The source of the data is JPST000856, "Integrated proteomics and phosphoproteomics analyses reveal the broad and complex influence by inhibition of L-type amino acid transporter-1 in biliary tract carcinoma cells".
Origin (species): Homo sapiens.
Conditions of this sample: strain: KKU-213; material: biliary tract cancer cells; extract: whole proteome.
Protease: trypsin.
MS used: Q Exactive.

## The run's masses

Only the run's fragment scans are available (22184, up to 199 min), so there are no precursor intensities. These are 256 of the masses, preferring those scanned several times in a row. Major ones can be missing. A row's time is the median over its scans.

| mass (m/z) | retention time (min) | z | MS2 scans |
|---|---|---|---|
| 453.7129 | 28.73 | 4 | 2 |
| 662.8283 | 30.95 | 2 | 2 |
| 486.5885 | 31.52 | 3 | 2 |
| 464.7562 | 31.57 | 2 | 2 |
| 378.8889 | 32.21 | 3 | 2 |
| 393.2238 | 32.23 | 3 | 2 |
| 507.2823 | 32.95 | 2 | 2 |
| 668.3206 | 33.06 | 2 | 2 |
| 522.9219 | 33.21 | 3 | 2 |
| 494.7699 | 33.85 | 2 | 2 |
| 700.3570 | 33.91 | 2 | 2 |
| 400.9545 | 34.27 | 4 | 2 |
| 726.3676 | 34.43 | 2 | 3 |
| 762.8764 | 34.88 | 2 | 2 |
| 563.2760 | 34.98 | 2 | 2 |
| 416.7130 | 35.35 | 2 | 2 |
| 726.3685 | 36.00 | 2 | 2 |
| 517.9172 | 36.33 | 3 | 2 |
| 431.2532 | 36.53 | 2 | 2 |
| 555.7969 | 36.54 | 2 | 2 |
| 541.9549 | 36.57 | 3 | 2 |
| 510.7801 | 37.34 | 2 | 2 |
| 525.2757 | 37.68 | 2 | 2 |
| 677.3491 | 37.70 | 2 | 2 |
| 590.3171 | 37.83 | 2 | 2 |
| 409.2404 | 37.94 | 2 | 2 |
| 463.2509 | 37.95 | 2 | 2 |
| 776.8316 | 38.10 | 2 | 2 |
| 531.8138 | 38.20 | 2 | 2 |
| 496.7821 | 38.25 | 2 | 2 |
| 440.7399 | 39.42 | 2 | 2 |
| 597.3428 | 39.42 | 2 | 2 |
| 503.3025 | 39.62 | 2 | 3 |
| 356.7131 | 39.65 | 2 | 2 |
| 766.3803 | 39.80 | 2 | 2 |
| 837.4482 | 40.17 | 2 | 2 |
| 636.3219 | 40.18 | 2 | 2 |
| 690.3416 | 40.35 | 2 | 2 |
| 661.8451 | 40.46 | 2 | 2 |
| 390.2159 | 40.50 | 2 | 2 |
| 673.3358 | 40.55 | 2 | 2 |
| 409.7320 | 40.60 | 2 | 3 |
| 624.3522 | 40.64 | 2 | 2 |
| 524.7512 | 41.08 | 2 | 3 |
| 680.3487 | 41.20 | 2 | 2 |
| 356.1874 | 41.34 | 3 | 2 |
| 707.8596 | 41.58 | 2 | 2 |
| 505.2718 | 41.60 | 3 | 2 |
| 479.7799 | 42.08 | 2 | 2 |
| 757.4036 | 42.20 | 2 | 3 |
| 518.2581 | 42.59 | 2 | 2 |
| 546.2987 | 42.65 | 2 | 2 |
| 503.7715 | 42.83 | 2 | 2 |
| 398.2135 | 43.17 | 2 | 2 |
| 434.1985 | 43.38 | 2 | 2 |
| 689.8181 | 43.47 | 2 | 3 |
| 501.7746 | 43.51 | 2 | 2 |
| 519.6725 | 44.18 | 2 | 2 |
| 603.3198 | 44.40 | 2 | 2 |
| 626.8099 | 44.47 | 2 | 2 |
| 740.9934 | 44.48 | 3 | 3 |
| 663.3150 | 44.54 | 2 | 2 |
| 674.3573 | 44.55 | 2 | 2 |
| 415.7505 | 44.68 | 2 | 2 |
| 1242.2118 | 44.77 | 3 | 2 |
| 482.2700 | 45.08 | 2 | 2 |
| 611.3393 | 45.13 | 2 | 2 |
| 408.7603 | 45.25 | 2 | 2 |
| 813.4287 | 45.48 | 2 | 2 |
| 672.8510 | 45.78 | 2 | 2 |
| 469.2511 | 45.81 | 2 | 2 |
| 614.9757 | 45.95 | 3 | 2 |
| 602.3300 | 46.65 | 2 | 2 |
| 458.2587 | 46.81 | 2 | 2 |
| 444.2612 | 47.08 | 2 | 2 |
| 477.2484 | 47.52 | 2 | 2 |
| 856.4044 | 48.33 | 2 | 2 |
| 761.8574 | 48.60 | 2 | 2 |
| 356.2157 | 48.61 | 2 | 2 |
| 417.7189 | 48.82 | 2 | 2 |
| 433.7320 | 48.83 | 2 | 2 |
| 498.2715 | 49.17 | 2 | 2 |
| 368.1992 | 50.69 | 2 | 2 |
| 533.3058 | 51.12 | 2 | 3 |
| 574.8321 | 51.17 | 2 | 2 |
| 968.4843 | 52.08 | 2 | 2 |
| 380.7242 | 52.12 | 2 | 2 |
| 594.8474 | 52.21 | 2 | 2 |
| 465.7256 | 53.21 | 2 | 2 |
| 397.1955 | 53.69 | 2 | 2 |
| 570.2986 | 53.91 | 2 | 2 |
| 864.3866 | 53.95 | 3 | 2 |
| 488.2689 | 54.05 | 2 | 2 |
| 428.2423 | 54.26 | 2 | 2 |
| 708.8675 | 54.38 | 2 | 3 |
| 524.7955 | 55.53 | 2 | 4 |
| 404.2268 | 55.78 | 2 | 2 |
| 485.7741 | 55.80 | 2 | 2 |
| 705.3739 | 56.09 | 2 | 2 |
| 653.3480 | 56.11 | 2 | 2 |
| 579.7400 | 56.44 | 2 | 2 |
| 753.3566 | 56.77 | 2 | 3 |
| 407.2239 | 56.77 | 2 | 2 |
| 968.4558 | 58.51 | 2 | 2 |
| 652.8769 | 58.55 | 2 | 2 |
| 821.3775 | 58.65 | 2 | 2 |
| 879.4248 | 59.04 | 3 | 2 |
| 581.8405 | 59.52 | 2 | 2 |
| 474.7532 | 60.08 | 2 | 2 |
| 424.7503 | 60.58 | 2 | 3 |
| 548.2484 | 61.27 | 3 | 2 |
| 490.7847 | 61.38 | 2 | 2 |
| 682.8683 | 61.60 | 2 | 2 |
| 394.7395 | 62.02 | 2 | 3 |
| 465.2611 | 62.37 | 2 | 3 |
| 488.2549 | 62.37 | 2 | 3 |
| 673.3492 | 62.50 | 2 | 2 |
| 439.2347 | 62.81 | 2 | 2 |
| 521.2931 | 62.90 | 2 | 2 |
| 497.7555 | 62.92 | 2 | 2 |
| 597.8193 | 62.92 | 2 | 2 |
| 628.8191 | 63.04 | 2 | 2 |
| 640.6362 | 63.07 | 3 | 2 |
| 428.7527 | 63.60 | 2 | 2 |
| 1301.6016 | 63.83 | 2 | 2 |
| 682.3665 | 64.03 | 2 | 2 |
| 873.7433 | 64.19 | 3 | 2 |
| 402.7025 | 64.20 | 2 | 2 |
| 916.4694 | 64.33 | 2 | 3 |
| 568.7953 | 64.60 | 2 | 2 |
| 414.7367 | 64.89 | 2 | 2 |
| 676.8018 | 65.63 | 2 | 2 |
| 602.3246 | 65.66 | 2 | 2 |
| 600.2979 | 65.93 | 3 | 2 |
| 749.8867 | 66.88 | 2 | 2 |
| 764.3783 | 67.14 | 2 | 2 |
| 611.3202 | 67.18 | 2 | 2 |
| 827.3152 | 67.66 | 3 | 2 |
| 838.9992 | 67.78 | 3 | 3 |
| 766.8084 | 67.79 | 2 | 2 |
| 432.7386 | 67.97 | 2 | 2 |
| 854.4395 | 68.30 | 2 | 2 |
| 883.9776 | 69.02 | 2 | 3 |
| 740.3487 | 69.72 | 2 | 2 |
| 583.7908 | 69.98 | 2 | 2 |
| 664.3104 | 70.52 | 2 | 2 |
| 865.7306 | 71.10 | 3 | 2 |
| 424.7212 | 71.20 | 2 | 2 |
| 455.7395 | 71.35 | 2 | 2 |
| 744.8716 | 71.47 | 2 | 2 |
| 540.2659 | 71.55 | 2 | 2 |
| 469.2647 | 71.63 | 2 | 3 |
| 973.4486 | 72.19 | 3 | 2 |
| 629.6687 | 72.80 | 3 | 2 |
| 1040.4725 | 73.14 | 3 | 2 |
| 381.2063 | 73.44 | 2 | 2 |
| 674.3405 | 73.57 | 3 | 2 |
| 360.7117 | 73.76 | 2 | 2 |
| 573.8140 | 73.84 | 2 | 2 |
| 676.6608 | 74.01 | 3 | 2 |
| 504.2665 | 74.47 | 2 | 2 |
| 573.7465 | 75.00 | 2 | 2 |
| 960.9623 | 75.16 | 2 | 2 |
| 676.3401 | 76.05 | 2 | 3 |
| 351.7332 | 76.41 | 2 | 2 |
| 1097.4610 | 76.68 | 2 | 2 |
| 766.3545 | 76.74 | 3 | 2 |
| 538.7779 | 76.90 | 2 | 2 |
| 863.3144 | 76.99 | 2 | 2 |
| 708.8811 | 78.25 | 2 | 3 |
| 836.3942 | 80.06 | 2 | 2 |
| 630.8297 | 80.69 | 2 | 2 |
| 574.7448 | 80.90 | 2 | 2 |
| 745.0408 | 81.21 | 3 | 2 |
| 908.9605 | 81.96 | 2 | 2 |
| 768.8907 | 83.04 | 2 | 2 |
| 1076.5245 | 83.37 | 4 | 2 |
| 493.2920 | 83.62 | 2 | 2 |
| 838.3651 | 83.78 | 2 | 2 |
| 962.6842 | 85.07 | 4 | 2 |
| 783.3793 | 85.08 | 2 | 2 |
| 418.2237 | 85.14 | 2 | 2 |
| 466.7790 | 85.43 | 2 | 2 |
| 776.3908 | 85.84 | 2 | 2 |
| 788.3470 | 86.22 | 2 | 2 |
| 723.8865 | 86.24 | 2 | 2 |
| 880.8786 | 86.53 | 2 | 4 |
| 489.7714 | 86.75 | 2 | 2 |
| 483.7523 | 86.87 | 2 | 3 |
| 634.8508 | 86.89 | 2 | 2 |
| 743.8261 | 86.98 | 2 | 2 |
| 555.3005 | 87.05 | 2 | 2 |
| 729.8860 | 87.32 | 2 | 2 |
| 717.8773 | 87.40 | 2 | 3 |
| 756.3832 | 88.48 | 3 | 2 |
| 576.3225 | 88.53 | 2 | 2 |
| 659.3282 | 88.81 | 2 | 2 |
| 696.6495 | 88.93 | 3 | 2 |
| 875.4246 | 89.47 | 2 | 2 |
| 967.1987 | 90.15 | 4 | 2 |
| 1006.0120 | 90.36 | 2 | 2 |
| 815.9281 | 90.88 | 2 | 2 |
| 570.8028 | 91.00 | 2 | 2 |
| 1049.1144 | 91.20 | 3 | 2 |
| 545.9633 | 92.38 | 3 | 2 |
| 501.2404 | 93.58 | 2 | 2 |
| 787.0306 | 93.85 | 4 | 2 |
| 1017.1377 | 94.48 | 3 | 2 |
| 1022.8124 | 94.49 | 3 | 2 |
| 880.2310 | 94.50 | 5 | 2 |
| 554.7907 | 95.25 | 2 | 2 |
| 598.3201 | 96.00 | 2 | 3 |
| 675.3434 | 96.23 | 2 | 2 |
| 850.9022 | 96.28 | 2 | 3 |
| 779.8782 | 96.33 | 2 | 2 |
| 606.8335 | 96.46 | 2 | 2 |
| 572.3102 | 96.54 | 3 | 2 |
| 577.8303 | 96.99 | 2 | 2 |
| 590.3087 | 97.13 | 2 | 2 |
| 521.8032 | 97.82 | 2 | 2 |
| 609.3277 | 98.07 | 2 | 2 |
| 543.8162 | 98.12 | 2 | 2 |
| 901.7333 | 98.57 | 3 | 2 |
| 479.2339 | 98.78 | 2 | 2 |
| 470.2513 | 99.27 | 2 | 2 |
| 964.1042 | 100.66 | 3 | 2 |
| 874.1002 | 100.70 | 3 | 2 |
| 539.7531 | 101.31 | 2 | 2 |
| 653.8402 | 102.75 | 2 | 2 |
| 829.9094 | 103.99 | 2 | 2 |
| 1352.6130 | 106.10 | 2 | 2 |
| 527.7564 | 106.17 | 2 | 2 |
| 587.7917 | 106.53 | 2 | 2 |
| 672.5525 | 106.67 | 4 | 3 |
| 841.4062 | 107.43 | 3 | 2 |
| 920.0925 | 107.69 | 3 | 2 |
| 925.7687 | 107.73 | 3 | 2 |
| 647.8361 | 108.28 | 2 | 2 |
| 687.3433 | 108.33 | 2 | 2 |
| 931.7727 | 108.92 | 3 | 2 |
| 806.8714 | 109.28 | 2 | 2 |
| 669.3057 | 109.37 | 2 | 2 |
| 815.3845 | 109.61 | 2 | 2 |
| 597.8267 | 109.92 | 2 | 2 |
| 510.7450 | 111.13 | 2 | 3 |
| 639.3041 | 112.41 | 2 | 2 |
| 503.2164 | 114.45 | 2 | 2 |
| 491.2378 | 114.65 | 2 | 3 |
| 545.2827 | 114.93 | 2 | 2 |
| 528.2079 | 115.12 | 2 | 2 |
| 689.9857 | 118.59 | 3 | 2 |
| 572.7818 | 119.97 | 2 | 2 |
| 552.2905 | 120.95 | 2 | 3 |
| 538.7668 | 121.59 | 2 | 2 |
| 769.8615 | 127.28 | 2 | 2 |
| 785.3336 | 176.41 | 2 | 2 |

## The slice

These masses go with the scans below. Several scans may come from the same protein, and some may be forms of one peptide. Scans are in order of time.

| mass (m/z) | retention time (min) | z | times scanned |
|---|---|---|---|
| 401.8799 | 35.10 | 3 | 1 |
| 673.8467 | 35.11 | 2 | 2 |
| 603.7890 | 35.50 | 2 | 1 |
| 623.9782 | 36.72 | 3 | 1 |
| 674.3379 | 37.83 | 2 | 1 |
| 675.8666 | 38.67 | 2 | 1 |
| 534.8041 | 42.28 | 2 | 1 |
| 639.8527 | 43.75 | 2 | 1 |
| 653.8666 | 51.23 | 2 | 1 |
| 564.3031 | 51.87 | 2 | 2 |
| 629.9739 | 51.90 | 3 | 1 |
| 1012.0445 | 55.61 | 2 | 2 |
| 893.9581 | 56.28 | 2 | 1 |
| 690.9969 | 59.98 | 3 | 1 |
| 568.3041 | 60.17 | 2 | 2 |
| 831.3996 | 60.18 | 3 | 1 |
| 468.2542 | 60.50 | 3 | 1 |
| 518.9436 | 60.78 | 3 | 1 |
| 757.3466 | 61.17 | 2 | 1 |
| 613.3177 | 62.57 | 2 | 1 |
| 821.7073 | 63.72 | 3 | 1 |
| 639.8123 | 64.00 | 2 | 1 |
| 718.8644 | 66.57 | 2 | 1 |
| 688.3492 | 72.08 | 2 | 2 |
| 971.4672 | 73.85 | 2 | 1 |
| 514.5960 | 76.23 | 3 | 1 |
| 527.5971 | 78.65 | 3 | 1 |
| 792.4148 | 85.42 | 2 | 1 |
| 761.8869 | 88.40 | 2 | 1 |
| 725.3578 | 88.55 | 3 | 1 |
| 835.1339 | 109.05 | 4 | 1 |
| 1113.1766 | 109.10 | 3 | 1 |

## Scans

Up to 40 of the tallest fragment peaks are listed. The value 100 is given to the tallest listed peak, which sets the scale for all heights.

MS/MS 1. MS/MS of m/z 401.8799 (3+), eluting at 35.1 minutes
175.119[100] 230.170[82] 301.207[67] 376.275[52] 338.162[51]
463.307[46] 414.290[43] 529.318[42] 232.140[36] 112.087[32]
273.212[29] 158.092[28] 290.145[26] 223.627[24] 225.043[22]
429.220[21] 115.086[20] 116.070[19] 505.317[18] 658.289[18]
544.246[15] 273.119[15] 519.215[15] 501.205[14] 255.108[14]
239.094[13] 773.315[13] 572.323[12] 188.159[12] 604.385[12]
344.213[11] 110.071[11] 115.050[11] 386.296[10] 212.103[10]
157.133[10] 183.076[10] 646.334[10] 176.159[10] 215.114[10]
Suggested sequence: [+229.1629]-ALDGGDRDR
Match confidence: 0.99
Other candidates: none close
Fragment annotation:
- y1, 175.119
- y2, 290.145
- y3^2, 223.627
- y6^2, 338.162
- b1, 301.207
- b2, 414.290
- b3, 529.318
- y1-NH3, 158.092
- y2-NH3, 273.119
- y3-NH3, 429.220
- y3-NH3^2, 215.114
- y4-NH3, 544.246
- y6-NH3, 658.289
- y7-NH3, 773.315
- a1, 273.212
- a2, 386.296
- internal-GG, 115.050
- imm(R-NH3), 112.087
- whole tag, 230.170

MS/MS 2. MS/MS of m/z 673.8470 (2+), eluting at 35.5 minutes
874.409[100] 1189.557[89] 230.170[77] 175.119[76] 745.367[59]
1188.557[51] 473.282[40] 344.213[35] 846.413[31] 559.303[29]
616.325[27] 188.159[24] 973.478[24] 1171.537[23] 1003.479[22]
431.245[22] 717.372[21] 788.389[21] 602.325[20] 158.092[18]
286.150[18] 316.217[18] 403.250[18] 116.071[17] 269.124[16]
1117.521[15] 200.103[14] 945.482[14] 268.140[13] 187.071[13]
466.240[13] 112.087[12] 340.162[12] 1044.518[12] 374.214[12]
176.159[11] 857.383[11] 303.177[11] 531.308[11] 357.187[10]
Suggested sequence: [+229.1629]-NSQGEEVAQR
Match confidence: 0.99
Other candidates: none close
Fragment annotation:
- y1, 175.119
- y2, 303.177
- y3, 374.214
- y4, 473.282
- y5, 602.325
- y7, 788.389
- y9, 1003.479
- b1, 344.213
- b2, 431.245
- b3, 559.303
- b4, 616.325
- b5, 745.367
- b6, 874.409
- b7, 973.478
- b8, 1044.518
- y1-NH3, 158.092
- y2-NH3, 286.150
- y3-NH3, 357.187
- b6-NH3, 857.383
- a1, 316.217
- a2, 403.250
- a3, 531.308
- a5, 717.372
- a6, 846.413
- a7, 945.482
- internal-GE, 187.071
- internal-AQ, 200.103
- imm(R-NH3), 112.087
- whole tag, 230.170

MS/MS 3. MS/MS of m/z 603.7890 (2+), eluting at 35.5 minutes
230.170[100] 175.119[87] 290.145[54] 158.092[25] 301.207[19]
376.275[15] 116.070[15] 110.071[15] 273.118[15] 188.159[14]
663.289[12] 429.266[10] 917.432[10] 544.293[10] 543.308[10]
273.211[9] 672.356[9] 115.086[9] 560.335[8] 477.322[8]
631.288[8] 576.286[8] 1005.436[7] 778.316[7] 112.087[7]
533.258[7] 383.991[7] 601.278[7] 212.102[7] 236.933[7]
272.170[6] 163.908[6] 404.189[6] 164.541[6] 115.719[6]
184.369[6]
Suggested sequence: [+229.1629]-AAGN[+0.9840]QMNDR
Match confidence: 0.90
Other candidates: [+229.1629]-AAGNQMN[+0.9840]DR (0.05)
The site of the modification is ambiguous.
Fragment annotation, assuming the first:
- y1, 175.119
- y2, 290.145
- y3, 404.189
- y5, 663.289
- y6, 778.316
- b1, 301.207
- b3, 429.266
- b4, 544.293
- b5, 672.356
- b7, 917.432
- y1-NH3, 158.092
- y2-NH3, 273.118
- a1, 273.211
- imm(R-NH3), 112.087
- whole tag, 230.170

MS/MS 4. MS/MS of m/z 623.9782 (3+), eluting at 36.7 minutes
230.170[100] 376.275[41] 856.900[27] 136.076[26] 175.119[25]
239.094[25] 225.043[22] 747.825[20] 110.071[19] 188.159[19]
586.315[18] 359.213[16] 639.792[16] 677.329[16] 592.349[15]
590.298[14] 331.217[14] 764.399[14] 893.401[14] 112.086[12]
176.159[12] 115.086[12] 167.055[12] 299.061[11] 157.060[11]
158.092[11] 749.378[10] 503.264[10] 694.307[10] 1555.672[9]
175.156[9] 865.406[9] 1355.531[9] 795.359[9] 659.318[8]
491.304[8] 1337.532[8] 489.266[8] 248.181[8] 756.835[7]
Suggested sequence: [+229.1629]-EGSSSSEGRGDTDK[+229.1629]
Match confidence: 0.99
Other candidates: none close
Fragment annotation:
- y1, 376.275
- y2, 491.304
- y3, 592.349
- y5, 764.399
- y7^2, 489.266
- b1, 359.213
- b3, 503.264
- b4, 590.298
- b5, 677.329
- b7, 893.401
- b11^2, 639.792
- b13^2, 747.825
- b5-H2O, 659.318
- a1, 331.217
- a7, 865.406
- imm(R-NH3), 112.086
- whole tag, 230.170

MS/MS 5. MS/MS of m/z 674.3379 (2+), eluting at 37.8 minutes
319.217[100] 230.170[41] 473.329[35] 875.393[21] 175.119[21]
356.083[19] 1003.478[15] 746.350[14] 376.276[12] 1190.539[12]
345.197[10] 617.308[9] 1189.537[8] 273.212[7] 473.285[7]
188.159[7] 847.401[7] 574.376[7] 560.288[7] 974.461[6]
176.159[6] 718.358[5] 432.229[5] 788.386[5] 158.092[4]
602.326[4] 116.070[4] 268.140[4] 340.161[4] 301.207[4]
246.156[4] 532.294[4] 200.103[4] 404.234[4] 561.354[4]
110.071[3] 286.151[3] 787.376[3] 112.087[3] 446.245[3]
Relative to scan 2, this peptide measures about 0.98 Da heavier. The peaks in common include that scan's y1, y4, y5, y7 and y9. Moved by the same mass: scan 2's b1 to 345.197, b2 to 432.229, b3 to 560.288, b4 to 617.308, b5 to 746.350.
Suggested sequence: [+229.1629]-N[+0.9840]SQGEEVAQR
Match confidence: 0.99
Other candidates: none close
Fragment annotation:
- y1, 175.119
- y4, 473.285
- y5, 602.326
- y7, 788.386
- y9, 1003.478
- b1, 345.197
- b2, 432.229
- b3, 560.288
- b4, 617.308
- b5, 746.350
- b6, 875.393
- b7, 974.461
- y1-NH3, 158.092
- y2-NH3, 286.151
- a2, 404.234
- a3, 532.294
- a5, 718.358
- a6, 847.401
- imm(R-NH3), 112.087
- whole tag, 230.170

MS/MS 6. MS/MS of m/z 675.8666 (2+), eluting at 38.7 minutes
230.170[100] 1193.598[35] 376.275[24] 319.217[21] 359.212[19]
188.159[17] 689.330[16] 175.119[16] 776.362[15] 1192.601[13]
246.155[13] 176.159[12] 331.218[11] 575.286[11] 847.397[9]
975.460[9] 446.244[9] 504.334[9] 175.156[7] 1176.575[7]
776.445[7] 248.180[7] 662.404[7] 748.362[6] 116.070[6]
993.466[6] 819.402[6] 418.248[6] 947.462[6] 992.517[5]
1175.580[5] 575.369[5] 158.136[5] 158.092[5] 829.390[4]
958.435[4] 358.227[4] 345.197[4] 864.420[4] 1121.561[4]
Suggested sequence: [+229.1629]-ESENSAQK[+229.1629]
Match confidence: 0.99
Other candidates: none close
Fragment annotation:
- y1, 376.275
- y2, 504.334
- y3, 575.369
- y4, 662.404
- y5, 776.445
- y7, 992.517
- b1, 359.212
- b2, 446.244
- b3, 575.286
- b4, 689.330
- b5, 776.362
- b6, 847.397
- b7, 975.460
- b6-H2O, 829.390
- b7-NH3, 958.435
- a1, 331.218
- a2, 418.248
- a5, 748.362
- a6, 819.402
- a7, 947.462
- whole tag, 230.170

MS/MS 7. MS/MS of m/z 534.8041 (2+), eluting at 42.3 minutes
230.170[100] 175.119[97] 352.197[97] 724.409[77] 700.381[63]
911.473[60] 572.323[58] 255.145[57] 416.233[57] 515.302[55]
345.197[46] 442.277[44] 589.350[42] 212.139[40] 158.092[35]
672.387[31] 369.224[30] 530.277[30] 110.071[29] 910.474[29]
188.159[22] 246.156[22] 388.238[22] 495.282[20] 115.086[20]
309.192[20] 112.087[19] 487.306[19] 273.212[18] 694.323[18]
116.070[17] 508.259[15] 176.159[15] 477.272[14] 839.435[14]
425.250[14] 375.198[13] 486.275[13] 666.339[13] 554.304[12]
Suggested sequence: [+229.1629]-DAVGQPPR
Match confidence: 0.99
Other candidates: none close
Fragment annotation:
- y1, 175.119
- y3, 369.224
- y5, 554.304
- y7, 724.409
- b1, 345.197
- b2, 416.233
- b3, 515.302
- b4, 572.323
- b5, 700.381
- y1-NH3, 158.092
- y2-NH3, 255.145
- y3-NH3, 352.197
- a2, 388.238
- a3, 487.306
- a5, 672.387
- imm(R-NH3), 112.087
- whole tag, 230.170

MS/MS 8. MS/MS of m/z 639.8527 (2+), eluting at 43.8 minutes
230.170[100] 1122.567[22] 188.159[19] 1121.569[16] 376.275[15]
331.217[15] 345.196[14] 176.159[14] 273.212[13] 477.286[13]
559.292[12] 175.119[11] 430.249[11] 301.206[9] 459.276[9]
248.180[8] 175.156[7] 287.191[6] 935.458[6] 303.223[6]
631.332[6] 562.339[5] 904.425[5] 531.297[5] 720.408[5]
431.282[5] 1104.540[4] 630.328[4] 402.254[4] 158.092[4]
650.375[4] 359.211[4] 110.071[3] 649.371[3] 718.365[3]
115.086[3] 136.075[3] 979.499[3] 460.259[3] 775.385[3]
Suggested sequence: [+229.1629]-AEEASGEK[+229.1629]
Match confidence: 0.99
Other candidates: none close
Fragment annotation:
- y1, 376.275
- y3, 562.339
- y4, 649.371
- y5, 720.408
- b1, 301.206
- b2, 430.249
- b3, 559.292
- b4, 630.328
- a1, 273.212
- a2, 402.254
- a3, 531.297
- p-NH3^2, 631.332
- whole tag, 230.170

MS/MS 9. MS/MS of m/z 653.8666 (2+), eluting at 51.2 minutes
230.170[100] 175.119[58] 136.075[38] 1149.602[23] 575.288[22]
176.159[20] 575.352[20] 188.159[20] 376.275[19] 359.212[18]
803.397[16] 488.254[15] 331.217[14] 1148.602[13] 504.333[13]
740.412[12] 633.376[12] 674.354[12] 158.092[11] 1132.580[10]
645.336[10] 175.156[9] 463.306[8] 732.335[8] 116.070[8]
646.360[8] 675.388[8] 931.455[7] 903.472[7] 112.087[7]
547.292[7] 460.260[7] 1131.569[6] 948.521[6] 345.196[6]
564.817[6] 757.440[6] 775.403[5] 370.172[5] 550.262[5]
Suggested sequence: [+229.1629]-EESVEQK[+229.1629]
Match confidence: 0.99
Other candidates: none close
Fragment annotation:
- y1, 376.275
- y2, 504.333
- y3, 633.376
- y6, 948.521
- b1, 359.212
- b2, 488.254
- b3, 575.288
- b4, 674.354
- b5, 803.397
- b6, 931.455
- a1, 331.217
- a2, 460.260
- a3, 547.292
- a4, 646.360
- a5, 775.403
- whole tag, 230.170

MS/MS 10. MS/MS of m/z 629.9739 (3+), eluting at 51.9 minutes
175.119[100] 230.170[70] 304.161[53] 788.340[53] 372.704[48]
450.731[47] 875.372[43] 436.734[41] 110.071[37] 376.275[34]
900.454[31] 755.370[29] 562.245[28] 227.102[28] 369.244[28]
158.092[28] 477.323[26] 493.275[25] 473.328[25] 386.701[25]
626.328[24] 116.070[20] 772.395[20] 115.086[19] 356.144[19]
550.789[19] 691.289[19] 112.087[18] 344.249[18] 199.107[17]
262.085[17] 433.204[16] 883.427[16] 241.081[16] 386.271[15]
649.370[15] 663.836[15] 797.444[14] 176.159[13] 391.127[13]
Suggested sequence: [+229.1629]-RPC[+57.0215]EQISPEEEER
Match confidence: 0.99
Other candidates: none close
Fragment annotation:
- y1, 175.119
- y2, 304.161
- y3, 433.204
- y4, 562.245
- y5, 691.289
- y6, 788.340
- y7, 875.372
- b1, 386.271
- b4, 772.395
- b4^2, 386.701
- b5, 900.454
- b5^2, 450.731
- b7^2, 550.789
- b9^2, 663.836
- y1-NH3, 158.092
- b3-NH3, 626.328
- b4-NH3, 755.370
- b5-NH3, 883.427
- internal-PE-CO, 199.107
- internal-PE, 227.102
- internal-PEE, 356.144
- imm(R-NH3), 112.087
- whole tag, 230.170

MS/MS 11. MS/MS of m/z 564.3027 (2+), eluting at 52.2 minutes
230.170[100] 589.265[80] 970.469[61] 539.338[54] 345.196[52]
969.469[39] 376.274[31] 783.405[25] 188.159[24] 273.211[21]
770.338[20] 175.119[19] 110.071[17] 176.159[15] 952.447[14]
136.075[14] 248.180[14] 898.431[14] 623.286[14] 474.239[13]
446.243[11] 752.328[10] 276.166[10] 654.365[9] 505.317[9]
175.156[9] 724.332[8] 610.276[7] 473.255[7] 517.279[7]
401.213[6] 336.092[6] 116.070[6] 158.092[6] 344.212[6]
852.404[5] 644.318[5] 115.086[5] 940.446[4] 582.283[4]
Suggested sequence: unassigned

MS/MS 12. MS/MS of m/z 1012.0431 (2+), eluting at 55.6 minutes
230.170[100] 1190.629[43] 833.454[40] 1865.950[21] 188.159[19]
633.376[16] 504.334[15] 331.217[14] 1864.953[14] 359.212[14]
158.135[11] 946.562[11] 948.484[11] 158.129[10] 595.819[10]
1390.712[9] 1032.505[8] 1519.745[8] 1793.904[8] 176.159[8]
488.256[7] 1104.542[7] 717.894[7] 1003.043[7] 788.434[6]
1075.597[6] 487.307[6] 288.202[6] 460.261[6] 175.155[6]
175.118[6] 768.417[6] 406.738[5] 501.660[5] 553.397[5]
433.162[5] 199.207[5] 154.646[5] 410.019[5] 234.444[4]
Suggested sequence: [+229.1629]-EETK[+229.1629]EDAEEK[+229.1629]Q
Match confidence: 0.99
Other candidates: none close
Fragment annotation:
- y2, 504.334
- y3, 633.376
- y5, 833.454
- y6, 948.484
- y8^2, 717.894
- y9^2, 768.417
- b1, 359.212
- b2, 488.256
- b4, 946.562
- b5, 1075.597
- b6, 1190.629
- b6^2, 595.819
- b8, 1390.712
- b9, 1519.745
- y2-NH3, 487.307
- a1, 331.217
- a2, 460.261
- p-H2O^2, 1003.043
- whole tag, 230.170

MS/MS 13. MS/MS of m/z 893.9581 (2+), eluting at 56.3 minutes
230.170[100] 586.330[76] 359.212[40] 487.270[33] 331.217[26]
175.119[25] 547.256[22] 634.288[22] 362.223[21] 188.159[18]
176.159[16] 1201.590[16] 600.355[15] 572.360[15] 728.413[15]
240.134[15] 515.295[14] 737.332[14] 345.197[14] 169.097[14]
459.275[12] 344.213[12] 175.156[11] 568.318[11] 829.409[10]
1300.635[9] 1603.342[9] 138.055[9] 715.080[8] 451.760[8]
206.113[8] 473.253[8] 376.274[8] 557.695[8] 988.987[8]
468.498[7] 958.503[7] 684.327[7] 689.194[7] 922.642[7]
Suggested sequence: [+229.1629]-EQLQTEQDAPAATR
Match confidence: 0.99
Other candidates: none close
Fragment annotation:
- y1, 175.119
- y5, 515.295
- y6, 586.330
- y8, 829.409
- b1, 359.212
- b2, 487.270
- b3, 600.355
- b4, 728.413
- b6, 958.503
- b8, 1201.590
- y6-H2O, 568.318
- y7-NH3, 684.327
- a1, 331.217
- a2, 459.275
- a3, 572.360
- internal-AP, 169.097
- internal-APA, 240.134
- whole tag, 230.170

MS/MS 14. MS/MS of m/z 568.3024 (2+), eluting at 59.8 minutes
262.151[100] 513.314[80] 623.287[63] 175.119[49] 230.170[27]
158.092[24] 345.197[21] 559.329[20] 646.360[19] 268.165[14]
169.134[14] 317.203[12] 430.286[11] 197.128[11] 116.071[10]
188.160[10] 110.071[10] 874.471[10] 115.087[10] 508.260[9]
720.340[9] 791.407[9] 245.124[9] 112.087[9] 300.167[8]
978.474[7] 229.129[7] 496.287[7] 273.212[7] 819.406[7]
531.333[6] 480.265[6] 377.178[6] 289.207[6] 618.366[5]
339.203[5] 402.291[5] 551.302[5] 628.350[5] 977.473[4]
Suggested sequence: [+229.1629]-DYDPVAAR
Match confidence: 0.99
Other candidates: none close
Fragment annotation:
- y1, 175.119
- y5, 513.314
- y7, 791.407
- b1, 345.197
- b2, 508.260
- b3, 623.287
- b4, 720.340
- b5, 819.406
- y1-NH3, 158.092
- y2-NH3, 229.129
- y3-NH3, 300.167
- y5-NH3, 496.287
- a1, 317.203
- a2, 480.265
- internal-PV-CO, 169.134
- internal-PV, 197.128
- internal-PVA, 268.165
- internal-PVAA, 339.203
- imm(R-NH3), 112.087
- whole tag, 230.170

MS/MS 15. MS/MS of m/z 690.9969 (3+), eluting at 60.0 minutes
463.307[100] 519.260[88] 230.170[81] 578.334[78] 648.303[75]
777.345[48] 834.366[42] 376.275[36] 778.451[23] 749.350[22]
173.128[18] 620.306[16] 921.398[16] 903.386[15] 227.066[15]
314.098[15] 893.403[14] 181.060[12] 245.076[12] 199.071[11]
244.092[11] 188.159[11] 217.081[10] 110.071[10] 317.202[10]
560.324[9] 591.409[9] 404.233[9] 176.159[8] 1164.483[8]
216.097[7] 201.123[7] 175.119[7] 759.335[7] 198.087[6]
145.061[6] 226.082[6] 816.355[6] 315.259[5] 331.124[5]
Suggested sequence: [+229.1629]-SSDEEGSQDESLDSK[+229.1629]
Match confidence: 0.99
Other candidates: none close
Fragment annotation:
- y1, 376.275
- y2, 463.307
- y3, 578.334
- y5, 778.451
- b1, 317.202
- b2, 404.233
- b3, 519.260
- b4, 648.303
- b5, 777.345
- b6, 834.366
- b7, 921.398
- b9, 1164.483
- y3-H2O, 560.324
- b5-H2O, 759.335
- b6-H2O, 816.355
- b7-H2O, 903.386
- a4, 620.306
- a5, 749.350
- a7, 893.403
- internal-GS, 145.061
- internal-SL-CO, 173.128
- internal-SQ-H2O, 198.087
- internal-ES-H2O, 199.071
- internal-SL, 201.123
- internal-SQ, 216.097
- internal-ES, 217.081
- internal-DE-H2O, 227.066
- internal-QD, 244.092
- internal-DE, 245.076
- internal-SQD, 331.124
- whole tag, 230.170

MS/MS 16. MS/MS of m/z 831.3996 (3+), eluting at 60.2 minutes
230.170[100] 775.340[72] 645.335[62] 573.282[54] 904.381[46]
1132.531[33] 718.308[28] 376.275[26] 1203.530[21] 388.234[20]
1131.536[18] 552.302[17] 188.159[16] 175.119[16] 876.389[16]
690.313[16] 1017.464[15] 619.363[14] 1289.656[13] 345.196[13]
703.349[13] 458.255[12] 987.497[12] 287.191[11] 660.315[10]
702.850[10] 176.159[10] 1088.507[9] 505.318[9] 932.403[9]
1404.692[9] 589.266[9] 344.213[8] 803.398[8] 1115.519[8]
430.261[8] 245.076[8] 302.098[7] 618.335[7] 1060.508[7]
Suggested sequence: [+229.1629]-GGNDSDELAN[+0.9840]GEVGGDRNEK[+229.1629]
Match confidence: 0.99
Other candidates: none close
Fragment annotation:
- y1, 376.275
- y2, 505.318
- y3, 619.363
- y4^2, 388.234
- y8^2, 552.302
- y10, 1289.656
- y10^2, 645.335
- y11, 1404.692
- y11^2, 702.850
- b1, 287.191
- b2, 344.213
- b3, 458.255
- b4, 573.282
- b5, 660.315
- b6, 775.340
- b7, 904.381
- b8, 1017.464
- b9, 1088.507
- b10, 1203.530
- y7-NH3, 987.497
- a3, 430.261
- a7, 876.389
- a9, 1060.508
- internal-DE, 245.076
- internal-N[+0.9840]GE, 302.098
- whole tag, 230.170
- y11^2 iso1, 703.349

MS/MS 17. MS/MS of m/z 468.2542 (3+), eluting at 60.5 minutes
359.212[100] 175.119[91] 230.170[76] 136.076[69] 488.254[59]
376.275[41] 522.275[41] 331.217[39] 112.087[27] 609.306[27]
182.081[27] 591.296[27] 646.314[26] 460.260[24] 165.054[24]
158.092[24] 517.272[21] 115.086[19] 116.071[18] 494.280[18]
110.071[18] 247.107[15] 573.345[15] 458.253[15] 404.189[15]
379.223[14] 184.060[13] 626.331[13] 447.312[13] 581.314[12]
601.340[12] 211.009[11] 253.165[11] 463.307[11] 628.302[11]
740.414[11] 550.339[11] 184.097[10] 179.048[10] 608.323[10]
Suggested sequence: [+229.1629]-EELRELNDR
Match confidence: 0.99
Other candidates: none close
Fragment annotation:
- y1, 175.119
- y3, 404.189
- y4, 517.272
- y5, 646.314
- y7^2, 458.253
- b1, 359.212
- b2, 488.254
- b3, 601.340
- b4^2, 379.223
- y1-NH3, 158.092
- y5-H2O, 628.302
- b4-NH3, 740.414
- a1, 331.217
- a2, 460.260
- a3, 573.345
- imm(R-NH3), 112.087
- whole tag, 230.170

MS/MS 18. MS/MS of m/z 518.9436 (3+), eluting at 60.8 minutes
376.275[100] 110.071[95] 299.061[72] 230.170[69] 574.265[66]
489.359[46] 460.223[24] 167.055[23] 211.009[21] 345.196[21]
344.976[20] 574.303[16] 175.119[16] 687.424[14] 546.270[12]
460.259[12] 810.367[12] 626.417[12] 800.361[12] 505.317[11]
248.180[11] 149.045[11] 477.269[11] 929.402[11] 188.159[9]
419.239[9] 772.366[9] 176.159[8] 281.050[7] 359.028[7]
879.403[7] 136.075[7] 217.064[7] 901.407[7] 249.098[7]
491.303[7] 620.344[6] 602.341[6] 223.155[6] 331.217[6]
Suggested sequence: [+229.1629]-N[+0.9840]DNPEEHLK[+229.1629]
Match confidence: 0.99
Other candidates: none close
Fragment annotation:
- y1, 376.275
- y2, 489.359
- y3, 626.417
- b1, 345.196
- b2, 460.223
- b3, 574.265
- b5, 800.361
- b6, 929.402
- a3, 546.270
- a5, 772.366
- a6, 901.407
- imm(H), 110.071
- whole tag, 230.170

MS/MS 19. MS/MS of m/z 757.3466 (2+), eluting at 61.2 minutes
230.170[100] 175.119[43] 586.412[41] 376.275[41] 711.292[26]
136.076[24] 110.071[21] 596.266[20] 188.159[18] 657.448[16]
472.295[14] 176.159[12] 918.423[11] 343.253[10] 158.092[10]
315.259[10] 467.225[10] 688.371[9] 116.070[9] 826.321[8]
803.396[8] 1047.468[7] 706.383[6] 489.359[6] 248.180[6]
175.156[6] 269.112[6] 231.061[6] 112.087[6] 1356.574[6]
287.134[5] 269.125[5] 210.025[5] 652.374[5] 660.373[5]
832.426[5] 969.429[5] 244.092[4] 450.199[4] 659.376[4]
Suggested sequence: [+229.1629]-LESEN[+0.9840]DEYER
Match confidence: 0.99
Other candidates: none close
Fragment annotation:
- y1, 175.119
- y3, 467.225
- y4, 596.266
- y5, 711.292
- y6, 826.321
- b1, 343.253
- b2, 472.295
- b4, 688.371
- b5, 803.396
- b6, 918.423
- b7, 1047.468
- y1-NH3, 158.092
- y2-NH3, 287.134
- y3-NH3, 450.199
- a1, 315.259
- a4, 660.373
- imm(R-NH3), 112.087
- imm(Y), 136.076
- whole tag, 230.170

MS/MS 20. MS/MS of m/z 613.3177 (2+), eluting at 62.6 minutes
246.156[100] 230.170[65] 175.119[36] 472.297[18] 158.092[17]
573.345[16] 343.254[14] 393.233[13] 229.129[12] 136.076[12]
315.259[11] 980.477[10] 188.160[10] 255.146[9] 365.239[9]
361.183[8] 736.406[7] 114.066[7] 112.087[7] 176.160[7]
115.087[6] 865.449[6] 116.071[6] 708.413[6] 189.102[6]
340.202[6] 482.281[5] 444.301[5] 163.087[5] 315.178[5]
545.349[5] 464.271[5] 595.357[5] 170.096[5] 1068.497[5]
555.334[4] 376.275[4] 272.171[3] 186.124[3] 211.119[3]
Suggested sequence: [+229.1629]-LETYEN[+0.9840]AR
Match confidence: 0.99
Other candidates: none close
Fragment annotation:
- y1, 175.119
- y2, 246.156
- y3, 361.183
- b1, 343.254
- b2, 472.297
- b3, 573.345
- b4, 736.406
- b5, 865.449
- b6, 980.477
- y1-NH3, 158.092
- y2-NH3, 229.129
- b3-H2O, 555.334
- a1, 315.259
- a2, 444.301
- a3, 545.349
- a4, 708.413
- imm(R-NH3), 112.087
- imm(Y), 136.076
- whole tag, 230.170

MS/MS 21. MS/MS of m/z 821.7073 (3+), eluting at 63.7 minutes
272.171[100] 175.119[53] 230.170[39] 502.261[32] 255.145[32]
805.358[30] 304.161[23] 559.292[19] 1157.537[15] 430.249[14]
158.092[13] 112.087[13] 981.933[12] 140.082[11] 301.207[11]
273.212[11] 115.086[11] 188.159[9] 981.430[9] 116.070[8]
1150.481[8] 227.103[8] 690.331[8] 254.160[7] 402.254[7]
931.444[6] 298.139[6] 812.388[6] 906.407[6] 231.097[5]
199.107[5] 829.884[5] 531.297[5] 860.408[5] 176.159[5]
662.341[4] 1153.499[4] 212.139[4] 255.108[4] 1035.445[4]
Suggested sequence: [+229.1629]-AEEMDTEDRPEASGVDTEPR
Match confidence: 0.99
Other candidates: none close
Fragment annotation:
- y1, 175.119
- y2, 272.171
- y4, 502.261
- y8, 860.408
- y9, 931.444
- y11, 1157.537
- y15^2, 829.884
- b1, 301.207
- b2, 430.249
- b3, 559.292
- b4, 690.331
- b5, 805.358
- b6, 906.407
- b7, 1035.445
- b8, 1150.481
- b16^2, 981.430
- y1-NH3, 158.092
- y2-H2O, 254.160
- y2-NH3, 255.145
- a1, 273.212
- a2, 402.254
- a3, 531.297
- a4, 662.341
- internal-PE-CO, 199.107
- internal-PE, 227.103
- internal-TE, 231.097
- internal-PEA, 298.139
- imm(R-NH3), 112.087
- whole tag, 230.170
- b16^2 iso1, 981.933

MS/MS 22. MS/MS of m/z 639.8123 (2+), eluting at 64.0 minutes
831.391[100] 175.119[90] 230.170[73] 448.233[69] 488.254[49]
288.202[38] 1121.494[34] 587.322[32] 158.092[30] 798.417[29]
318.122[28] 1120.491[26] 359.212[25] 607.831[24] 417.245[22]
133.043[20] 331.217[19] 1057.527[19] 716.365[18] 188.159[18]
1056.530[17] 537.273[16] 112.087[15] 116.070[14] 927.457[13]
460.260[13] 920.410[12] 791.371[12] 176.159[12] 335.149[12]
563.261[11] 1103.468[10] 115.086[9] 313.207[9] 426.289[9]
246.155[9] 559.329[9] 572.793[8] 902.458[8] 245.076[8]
Suggested sequence: [+229.1629]-EEVEDLC[+57.0215]R
Match confidence: 0.99
Other candidates: none close
Fragment annotation:
- y1, 175.119
- y2, 335.149
- y3, 448.233
- y4, 563.261
- y6, 791.371
- y7, 920.410
- b1, 359.212
- b2, 488.254
- b3, 587.322
- b4, 716.365
- b5, 831.391
- y1-NH3, 158.092
- y2-NH3, 318.122
- a1, 331.217
- a2, 460.260
- a3, 559.329
- internal-ED, 245.076
- imm(R-NH3), 112.087
- imm(C(cam)), 133.043
- whole tag, 230.170

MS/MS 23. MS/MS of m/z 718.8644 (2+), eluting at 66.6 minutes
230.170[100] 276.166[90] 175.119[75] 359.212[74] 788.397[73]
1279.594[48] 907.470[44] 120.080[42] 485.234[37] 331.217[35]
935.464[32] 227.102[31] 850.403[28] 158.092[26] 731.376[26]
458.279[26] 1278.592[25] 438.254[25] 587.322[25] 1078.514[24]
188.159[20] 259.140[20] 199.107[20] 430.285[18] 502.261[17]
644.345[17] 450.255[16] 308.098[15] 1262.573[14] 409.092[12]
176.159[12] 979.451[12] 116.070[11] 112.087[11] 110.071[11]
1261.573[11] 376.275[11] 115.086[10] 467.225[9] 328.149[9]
Suggested sequence: [+229.1629]-EVEGSGFPETR
Match confidence: 0.99
Other candidates: none close
Fragment annotation:
- y1, 175.119
- y2, 276.166
- y4, 502.261
- y8, 850.403
- y9, 979.451
- y10, 1078.514
- b1, 359.212
- b2, 458.279
- b3, 587.322
- b4, 644.345
- b5, 731.376
- b6, 788.397
- b7, 935.464
- y1-NH3, 158.092
- y2-NH3, 259.140
- y4-NH3, 485.234
- a1, 331.217
- a2, 430.285
- a7, 907.470
- internal-PE-CO, 199.107
- internal-PE, 227.102
- internal-PET, 328.149
- imm(R-NH3), 112.087
- imm(F), 120.080
- whole tag, 230.170

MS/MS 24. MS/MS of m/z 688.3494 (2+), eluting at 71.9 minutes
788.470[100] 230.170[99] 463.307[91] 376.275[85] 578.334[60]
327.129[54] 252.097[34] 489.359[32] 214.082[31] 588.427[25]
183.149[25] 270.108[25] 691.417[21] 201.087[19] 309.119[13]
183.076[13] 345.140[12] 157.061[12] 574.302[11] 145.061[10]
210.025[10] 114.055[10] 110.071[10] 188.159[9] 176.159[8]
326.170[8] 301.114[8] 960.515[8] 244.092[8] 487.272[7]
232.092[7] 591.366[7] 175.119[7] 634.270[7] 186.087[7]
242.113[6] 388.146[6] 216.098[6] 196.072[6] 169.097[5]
Suggested sequence: [+42.0106]-ASSGAGDPLDSK[+229.1629]
Match confidence: 0.99
Other candidates: none close
Fragment annotation:
- y1, 376.275
- y2, 463.307
- y3, 578.334
- y4, 691.417
- y5, 788.470
- y7, 960.515
- b1, 114.055
- b2, 201.087
- b4, 345.140
- b2-H2O, 183.076
- b3-H2O, 270.108
- b4-H2O, 327.129
- internal-SG, 145.061
- internal-GAG, 186.087
- internal-SSG-H2O, 214.082
- internal-SGA, 216.098
- internal-SSG, 232.092
- internal-AGD, 244.092
- internal-GAGD, 301.114
- internal-DPL, 326.170
- whole tag, 230.170

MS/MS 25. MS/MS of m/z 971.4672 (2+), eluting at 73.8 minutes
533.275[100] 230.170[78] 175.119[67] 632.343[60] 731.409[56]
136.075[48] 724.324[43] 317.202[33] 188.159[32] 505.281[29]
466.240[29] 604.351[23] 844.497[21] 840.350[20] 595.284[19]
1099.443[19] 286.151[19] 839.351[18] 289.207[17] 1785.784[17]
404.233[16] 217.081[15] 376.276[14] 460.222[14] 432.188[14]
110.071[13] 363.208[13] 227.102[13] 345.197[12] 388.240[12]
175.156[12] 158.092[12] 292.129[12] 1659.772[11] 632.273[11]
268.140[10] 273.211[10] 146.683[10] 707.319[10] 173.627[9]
Suggested sequence: [+229.1629]-SSEVVLSGDDEEYQR
Match confidence: 0.99
Other candidates: none close
Fragment annotation:
- y1, 175.119
- y3, 466.240
- y4, 595.284
- y5, 724.324
- y6, 839.351
- b1, 317.202
- b2, 404.233
- b3, 533.275
- b4, 632.343
- b5, 731.409
- b6, 844.497
- y1-NH3, 158.092
- y2-NH3, 286.151
- a1, 289.207
- a3, 505.281
- a4, 604.351
- internal-SE, 217.081
- internal-YQ, 292.129
- imm(Y), 136.075
- whole tag, 230.170

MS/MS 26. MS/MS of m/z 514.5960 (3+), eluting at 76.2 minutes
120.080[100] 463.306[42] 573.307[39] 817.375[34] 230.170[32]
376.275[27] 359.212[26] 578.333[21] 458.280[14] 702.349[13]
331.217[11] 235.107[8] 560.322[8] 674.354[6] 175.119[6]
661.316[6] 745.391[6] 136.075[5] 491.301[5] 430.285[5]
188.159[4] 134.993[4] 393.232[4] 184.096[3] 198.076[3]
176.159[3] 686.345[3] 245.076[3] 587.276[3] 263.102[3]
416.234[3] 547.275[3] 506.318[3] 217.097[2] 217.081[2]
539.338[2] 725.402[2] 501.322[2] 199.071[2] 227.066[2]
Suggested sequence: [+229.1629]-EVDEDFDSK[+229.1629]
Match confidence: 0.99
Other candidates: none close
Fragment annotation:
- y1, 376.275
- y2, 463.306
- y3, 578.333
- y4, 725.402
- b1, 359.212
- b2, 458.280
- b3, 573.307
- b4, 702.349
- b5, 817.375
- y3-H2O, 560.322
- a1, 331.217
- a2, 430.285
- a4, 674.354
- internal-DE-CO, 217.081
- internal-DE-H2O, 227.066
- internal-DF-CO, 235.107
- internal-DE, 245.076
- internal-DF, 263.102
- imm(F), 120.080
- whole tag, 230.170

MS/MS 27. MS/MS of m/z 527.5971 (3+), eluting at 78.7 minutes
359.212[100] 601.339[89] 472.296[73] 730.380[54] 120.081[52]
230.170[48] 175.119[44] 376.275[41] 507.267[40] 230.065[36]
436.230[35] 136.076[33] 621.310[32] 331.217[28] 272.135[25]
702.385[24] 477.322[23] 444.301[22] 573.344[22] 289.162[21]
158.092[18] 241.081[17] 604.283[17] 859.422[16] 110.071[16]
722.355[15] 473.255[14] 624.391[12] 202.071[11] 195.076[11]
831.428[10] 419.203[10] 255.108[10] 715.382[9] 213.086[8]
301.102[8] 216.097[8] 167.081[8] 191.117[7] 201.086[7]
Suggested sequence: [+229.1629]-ELEEETNAFNR
Match confidence: 0.99
Other candidates: none close
Fragment annotation:
- y1, 175.119
- y2, 289.162
- y3, 436.230
- y4, 507.267
- y5, 621.310
- y6, 722.355
- b1, 359.212
- b2, 472.296
- b3, 601.339
- b4, 730.380
- b5, 859.422
- y1-NH3, 158.092
- y2-NH3, 272.135
- y3-NH3, 419.203
- y5-NH3, 604.283
- a1, 331.217
- a2, 444.301
- a3, 573.344
- a4, 702.385
- a5, 831.428
- internal-TN, 216.097
- imm(F), 120.081
- whole tag, 230.170

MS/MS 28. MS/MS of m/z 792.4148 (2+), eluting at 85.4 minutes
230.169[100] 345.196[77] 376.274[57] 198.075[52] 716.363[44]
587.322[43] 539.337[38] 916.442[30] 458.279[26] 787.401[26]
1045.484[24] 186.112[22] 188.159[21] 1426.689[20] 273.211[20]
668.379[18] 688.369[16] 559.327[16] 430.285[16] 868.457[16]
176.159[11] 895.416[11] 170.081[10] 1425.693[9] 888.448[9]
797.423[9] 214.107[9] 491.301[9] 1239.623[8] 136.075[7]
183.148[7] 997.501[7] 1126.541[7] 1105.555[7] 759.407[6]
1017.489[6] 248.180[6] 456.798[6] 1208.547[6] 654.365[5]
Suggested sequence: [+229.1629]-DLEEAEEYK[+229.1629]
Match confidence: 0.99
Other candidates: none close
Fragment annotation:
- y1, 376.274
- y2, 539.337
- y3, 668.379
- y4, 797.423
- y5, 868.457
- y6, 997.501
- y7, 1126.541
- y8, 1239.623
- b1, 345.196
- b2, 458.279
- b3, 587.322
- b4, 716.363
- b5, 787.401
- b6, 916.442
- b7, 1045.484
- b8, 1208.547
- a2, 430.285
- a3, 559.327
- a4, 688.369
- a5, 759.407
- a6, 888.448
- a7, 1017.489
- imm(Y), 136.075
- whole tag, 230.169

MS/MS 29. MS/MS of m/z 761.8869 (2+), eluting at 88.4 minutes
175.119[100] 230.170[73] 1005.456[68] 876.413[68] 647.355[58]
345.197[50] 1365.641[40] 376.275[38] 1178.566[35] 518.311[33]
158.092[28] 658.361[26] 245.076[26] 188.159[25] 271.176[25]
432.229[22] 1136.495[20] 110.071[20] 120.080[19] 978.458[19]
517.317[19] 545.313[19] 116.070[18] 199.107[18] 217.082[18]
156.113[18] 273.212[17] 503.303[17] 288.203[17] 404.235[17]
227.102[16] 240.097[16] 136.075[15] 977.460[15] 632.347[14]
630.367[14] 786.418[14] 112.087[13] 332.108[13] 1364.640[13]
Suggested sequence: [+229.1629]-DSISEDEMVLR
Match confidence: 0.99
Other candidates: none close
Fragment annotation:
- y1, 175.119
- y2, 288.203
- y4, 518.311
- y5, 647.355
- y8, 978.458
- y10, 1178.566
- b1, 345.197
- b2, 432.229
- b3, 545.313
- b4, 632.347
- b6, 876.413
- b7, 1005.456
- b8, 1136.495
- y1-NH3, 158.092
- y2-NH3, 271.176
- a2, 404.235
- a3, 517.317
- a7, 977.460
- internal-SE, 217.082
- internal-ED, 245.076
- internal-SED, 332.108
- imm(R-NH3), 112.087
- whole tag, 230.170

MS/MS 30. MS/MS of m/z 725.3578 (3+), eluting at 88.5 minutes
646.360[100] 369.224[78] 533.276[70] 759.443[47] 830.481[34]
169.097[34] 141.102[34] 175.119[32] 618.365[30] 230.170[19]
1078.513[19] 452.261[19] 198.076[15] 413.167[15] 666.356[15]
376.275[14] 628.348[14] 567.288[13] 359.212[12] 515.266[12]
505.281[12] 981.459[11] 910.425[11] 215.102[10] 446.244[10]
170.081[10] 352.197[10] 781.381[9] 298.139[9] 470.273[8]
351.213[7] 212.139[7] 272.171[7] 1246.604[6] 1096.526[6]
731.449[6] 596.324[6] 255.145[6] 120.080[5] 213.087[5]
Suggested sequence: [+229.1629]-ESSIIAPAPAEDVDT[+79.9663]PPR
Match confidence: 0.99
Other candidates: none close
Fragment annotation:
- y1, 175.119
- y2, 272.171
- y3, 369.224
- b1, 359.212
- b2, 446.244
- b3, 533.276
- b4, 646.360
- b5, 759.443
- b6, 830.481
- y2-NH3, 255.145
- y3-H2O, 351.213
- y3-NH3, 352.197
- y4-H3PO4, 452.261
- y5-H3PO4, 567.288
- y6-H3PO4, 666.356
- y7-H3PO4, 781.381
- y8-H3PO4, 910.425
- y9-H3PO4, 981.459
- y10-H3PO4, 1078.513
- y12-H3PO4, 1246.604
- b3-H2O, 515.266
- b4-H2O, 628.348
- a3, 505.281
- a4, 618.365
- a5, 731.449
- internal-AP-CO, 141.102
- internal-AP, 169.097
- internal-DV, 215.102
- internal-PAE, 298.139
- internal-PAED, 413.167
- whole tag, 230.170

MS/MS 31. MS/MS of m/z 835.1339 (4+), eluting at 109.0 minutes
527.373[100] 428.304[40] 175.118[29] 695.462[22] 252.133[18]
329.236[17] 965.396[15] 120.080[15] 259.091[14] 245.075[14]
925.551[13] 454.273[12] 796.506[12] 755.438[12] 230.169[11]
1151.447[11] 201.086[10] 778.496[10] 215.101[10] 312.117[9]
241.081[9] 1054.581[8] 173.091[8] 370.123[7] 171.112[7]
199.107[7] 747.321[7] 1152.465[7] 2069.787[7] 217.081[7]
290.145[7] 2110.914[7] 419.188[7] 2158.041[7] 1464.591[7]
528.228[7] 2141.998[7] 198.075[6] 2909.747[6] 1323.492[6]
Suggested sequence: [+229.1629]-VVVPATEEEAEVDEFPTDGEMSAQEEDR
Match confidence: 0.99
Other candidates: none close
Fragment annotation:
- y1, 175.118
- y2, 290.145
- y3, 419.188
- y6, 747.321
- y8, 965.396
- y10, 1151.447
- y13, 1464.591
- b1, 329.236
- b2, 428.304
- b3, 527.373
- b5, 695.462
- b6, 796.506
- b7, 925.551
- b8, 1054.581
- b6-H2O, 778.496
- internal-PT-CO, 171.112
- internal-AT, 173.091
- internal-PT, 199.107
- internal-EA, 201.086
- internal-VD, 215.101
- internal-TD, 217.081
- internal-EE-H2O, 241.081
- internal-DE, 245.075
- internal-EE, 259.091
- internal-PATEE, 528.228
- imm(F), 120.080
- whole tag, 230.169

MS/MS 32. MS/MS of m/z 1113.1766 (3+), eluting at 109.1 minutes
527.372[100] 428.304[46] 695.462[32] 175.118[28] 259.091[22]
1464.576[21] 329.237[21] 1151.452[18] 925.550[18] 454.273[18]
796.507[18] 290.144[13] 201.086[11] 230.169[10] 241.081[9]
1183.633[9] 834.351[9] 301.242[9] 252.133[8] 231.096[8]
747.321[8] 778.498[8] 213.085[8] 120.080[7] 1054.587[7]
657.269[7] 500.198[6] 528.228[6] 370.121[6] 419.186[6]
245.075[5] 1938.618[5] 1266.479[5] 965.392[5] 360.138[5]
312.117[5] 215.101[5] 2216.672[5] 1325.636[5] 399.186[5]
Same neutral mass as scan 31, at another charge and at about the same time. Recurring here: that scan's b8, y1, y2, y3, y6, y8, y10 and y13.
Suggested sequence: [+229.1629]-VVVPATEEEAEVDEFPTDGEMSAQEEDR
Match confidence: 0.99
Other candidates: none close
Fragment annotation:
- y1, 175.118
- y2, 290.144
- y3, 419.186
- y6, 747.321
- y7, 834.351
- y8, 965.392
- y10, 1151.452
- y11, 1266.479
- y13, 1464.576
- b1, 329.237
- b2, 428.304
- b3, 527.372
- b5, 695.462
- b6, 796.507
- b7, 925.550
- b8, 1054.587
- b9, 1183.633
- b6-H2O, 778.498
- a1, 301.242
- internal-EA, 201.086
- internal-TE-H2O, 213.085
- internal-VD, 215.101
- internal-TE, 231.096
- internal-EE-H2O, 241.081
- internal-DE, 245.075
- internal-EE, 259.091
- internal-TEE, 360.138
- internal-PATE, 399.186
- internal-PTDGE, 500.198
- internal-PATEE, 528.228
- internal-PATEEE, 657.269
- imm(F), 120.080
- whole tag, 230.169

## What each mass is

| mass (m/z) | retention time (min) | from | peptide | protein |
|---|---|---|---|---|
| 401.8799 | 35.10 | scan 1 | [+229.1629]-ALDGGDRDR | SCAF1 |
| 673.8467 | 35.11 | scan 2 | [+229.1629]-NSQGEEVAQR | LMNB1 |
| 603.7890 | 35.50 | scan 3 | [+229.1629]-AAGN[+0.9840]QMNDR (site uncertain) | MIA3 |
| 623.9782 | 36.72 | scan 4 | [+229.1629]-EGSSSSEGRGDTDK[+229.1629] | SCAF1 |
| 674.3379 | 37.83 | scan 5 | [+229.1629]-N[+0.9840]SQGEEVAQR | LMNB1 |
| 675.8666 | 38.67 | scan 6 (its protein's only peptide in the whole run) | [+229.1629]-ESENSAQK[+229.1629] | QNG1 (rests on one peptide) |
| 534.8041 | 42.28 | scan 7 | [+229.1629]-DAVGQPPR | SUN1 (or a close relative) |
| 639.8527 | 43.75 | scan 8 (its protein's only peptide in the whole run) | [+229.1629]-AEEASGEK[+229.1629] | ZNF668 (rests on one peptide) |
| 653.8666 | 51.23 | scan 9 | [+229.1629]-EESVEQK[+229.1629] | BPTF |
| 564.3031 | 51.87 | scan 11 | unassigned | - |
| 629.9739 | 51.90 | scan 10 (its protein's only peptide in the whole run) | [+229.1629]-RPC[+57.0215]EQISPEEEER | FOSL1 (rests on one peptide) |
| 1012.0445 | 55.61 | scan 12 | [+229.1629]-EETK[+229.1629]EDAEEK[+229.1629]Q | RANBP1 |
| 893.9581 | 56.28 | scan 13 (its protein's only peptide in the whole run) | [+229.1629]-EQLQTEQDAPAATR | RNF170 (rests on one peptide) |
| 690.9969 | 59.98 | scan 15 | [+229.1629]-SSDEEGSQDESLDSK[+229.1629] | SEL1L |
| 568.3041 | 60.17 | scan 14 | [+229.1629]-DYDPVAAR | MAPRE1 |
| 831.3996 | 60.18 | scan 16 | [+229.1629]-GGNDSDELAN[+0.9840]GEVGGDRNEK[+229.1629] | MIA3 |
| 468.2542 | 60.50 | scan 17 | [+229.1629]-EELRELNDR | LMNB1 (or a close relative) |
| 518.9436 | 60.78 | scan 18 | [+229.1629]-N[+0.9840]DNPEEHLK[+229.1629] | MIA3 |
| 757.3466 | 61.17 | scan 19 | [+229.1629]-LESEN[+0.9840]DEYER | PRPF6 |
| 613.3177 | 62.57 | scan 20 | [+229.1629]-LETYEN[+0.9840]AR | PRPF6 |
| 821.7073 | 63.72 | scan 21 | [+229.1629]-AEEMDTEDRPEASGVDTEPR | EHBP1L1 |
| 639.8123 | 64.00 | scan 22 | [+229.1629]-EEVEDLC[+57.0215]R | ALDH18A1 |
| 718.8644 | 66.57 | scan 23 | [+229.1629]-EVEGSGFPETR | EHBP1L1 |
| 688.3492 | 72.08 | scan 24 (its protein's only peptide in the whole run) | [+42.0106]-ASSGAGDPLDSK[+229.1629] | COA3 (rests on one peptide) |
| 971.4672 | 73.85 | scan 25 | [+229.1629]-SSEVVLSGDDEEYQR | AHNAK |
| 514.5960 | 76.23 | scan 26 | [+229.1629]-EVDEDFDSK[+229.1629] | EFHD2 |
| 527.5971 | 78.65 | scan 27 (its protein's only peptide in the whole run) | [+229.1629]-ELEEETNAFNR | SEPTIN8 (rests on one peptide) |
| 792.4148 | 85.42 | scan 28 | [+229.1629]-DLEEAEEYK[+229.1629] | TBCA |
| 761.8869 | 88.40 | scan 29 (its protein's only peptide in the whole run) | [+229.1629]-DSISEDEMVLR | WDTC1 (rests on one peptide) |
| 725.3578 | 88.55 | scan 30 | [+229.1629]-ESSIIAPAPAEDVDT[+79.9663]PPR | EZH2 |
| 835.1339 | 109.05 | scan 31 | [+229.1629]-VVVPATEEEAEVDEFPTDGEMSAQEEDR | PES1 |
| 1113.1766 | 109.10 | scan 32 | [+229.1629]-VVVPATEEEAEVDEFPTDGEMSAQEEDR | PES1 |

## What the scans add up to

- Scans 1 and 4: 2 peptides of Splicing factor, arginine/serine-rich 19 (SCAF1, Q9H7N4). These scans cover residues 772-780 and 1193-1206 of its 1312 residues.
- Scans 2, 5 and 17: 2 peptides of Lamin-B1 (LMNB1, P20700). These scans cover residues 34-42 and 533-542 of its 586 residues. 1 of the peptides could also come from a close relative.
- Scans 3, 16 and 18: 3 peptides of Transport and Golgi organization protein 1 homolog (MIA3, Q5JRA6). These scans cover residues 562-570, 855-863 and 1427-1446 of its 1907 residues.
- Scans 19 and 20: 2 peptides of Pre-mRNA-processing factor 6 (PRPF6, O94906). These scans cover residues 443-450 and 651-660 of its 941 residues.
- Scans 21 and 23: 2 peptides of EH domain-binding protein 1-like protein 1 (EHBP1L1, Q8N3D4). These scans cover residues 378-397 and 588-598 of its 1523 residues.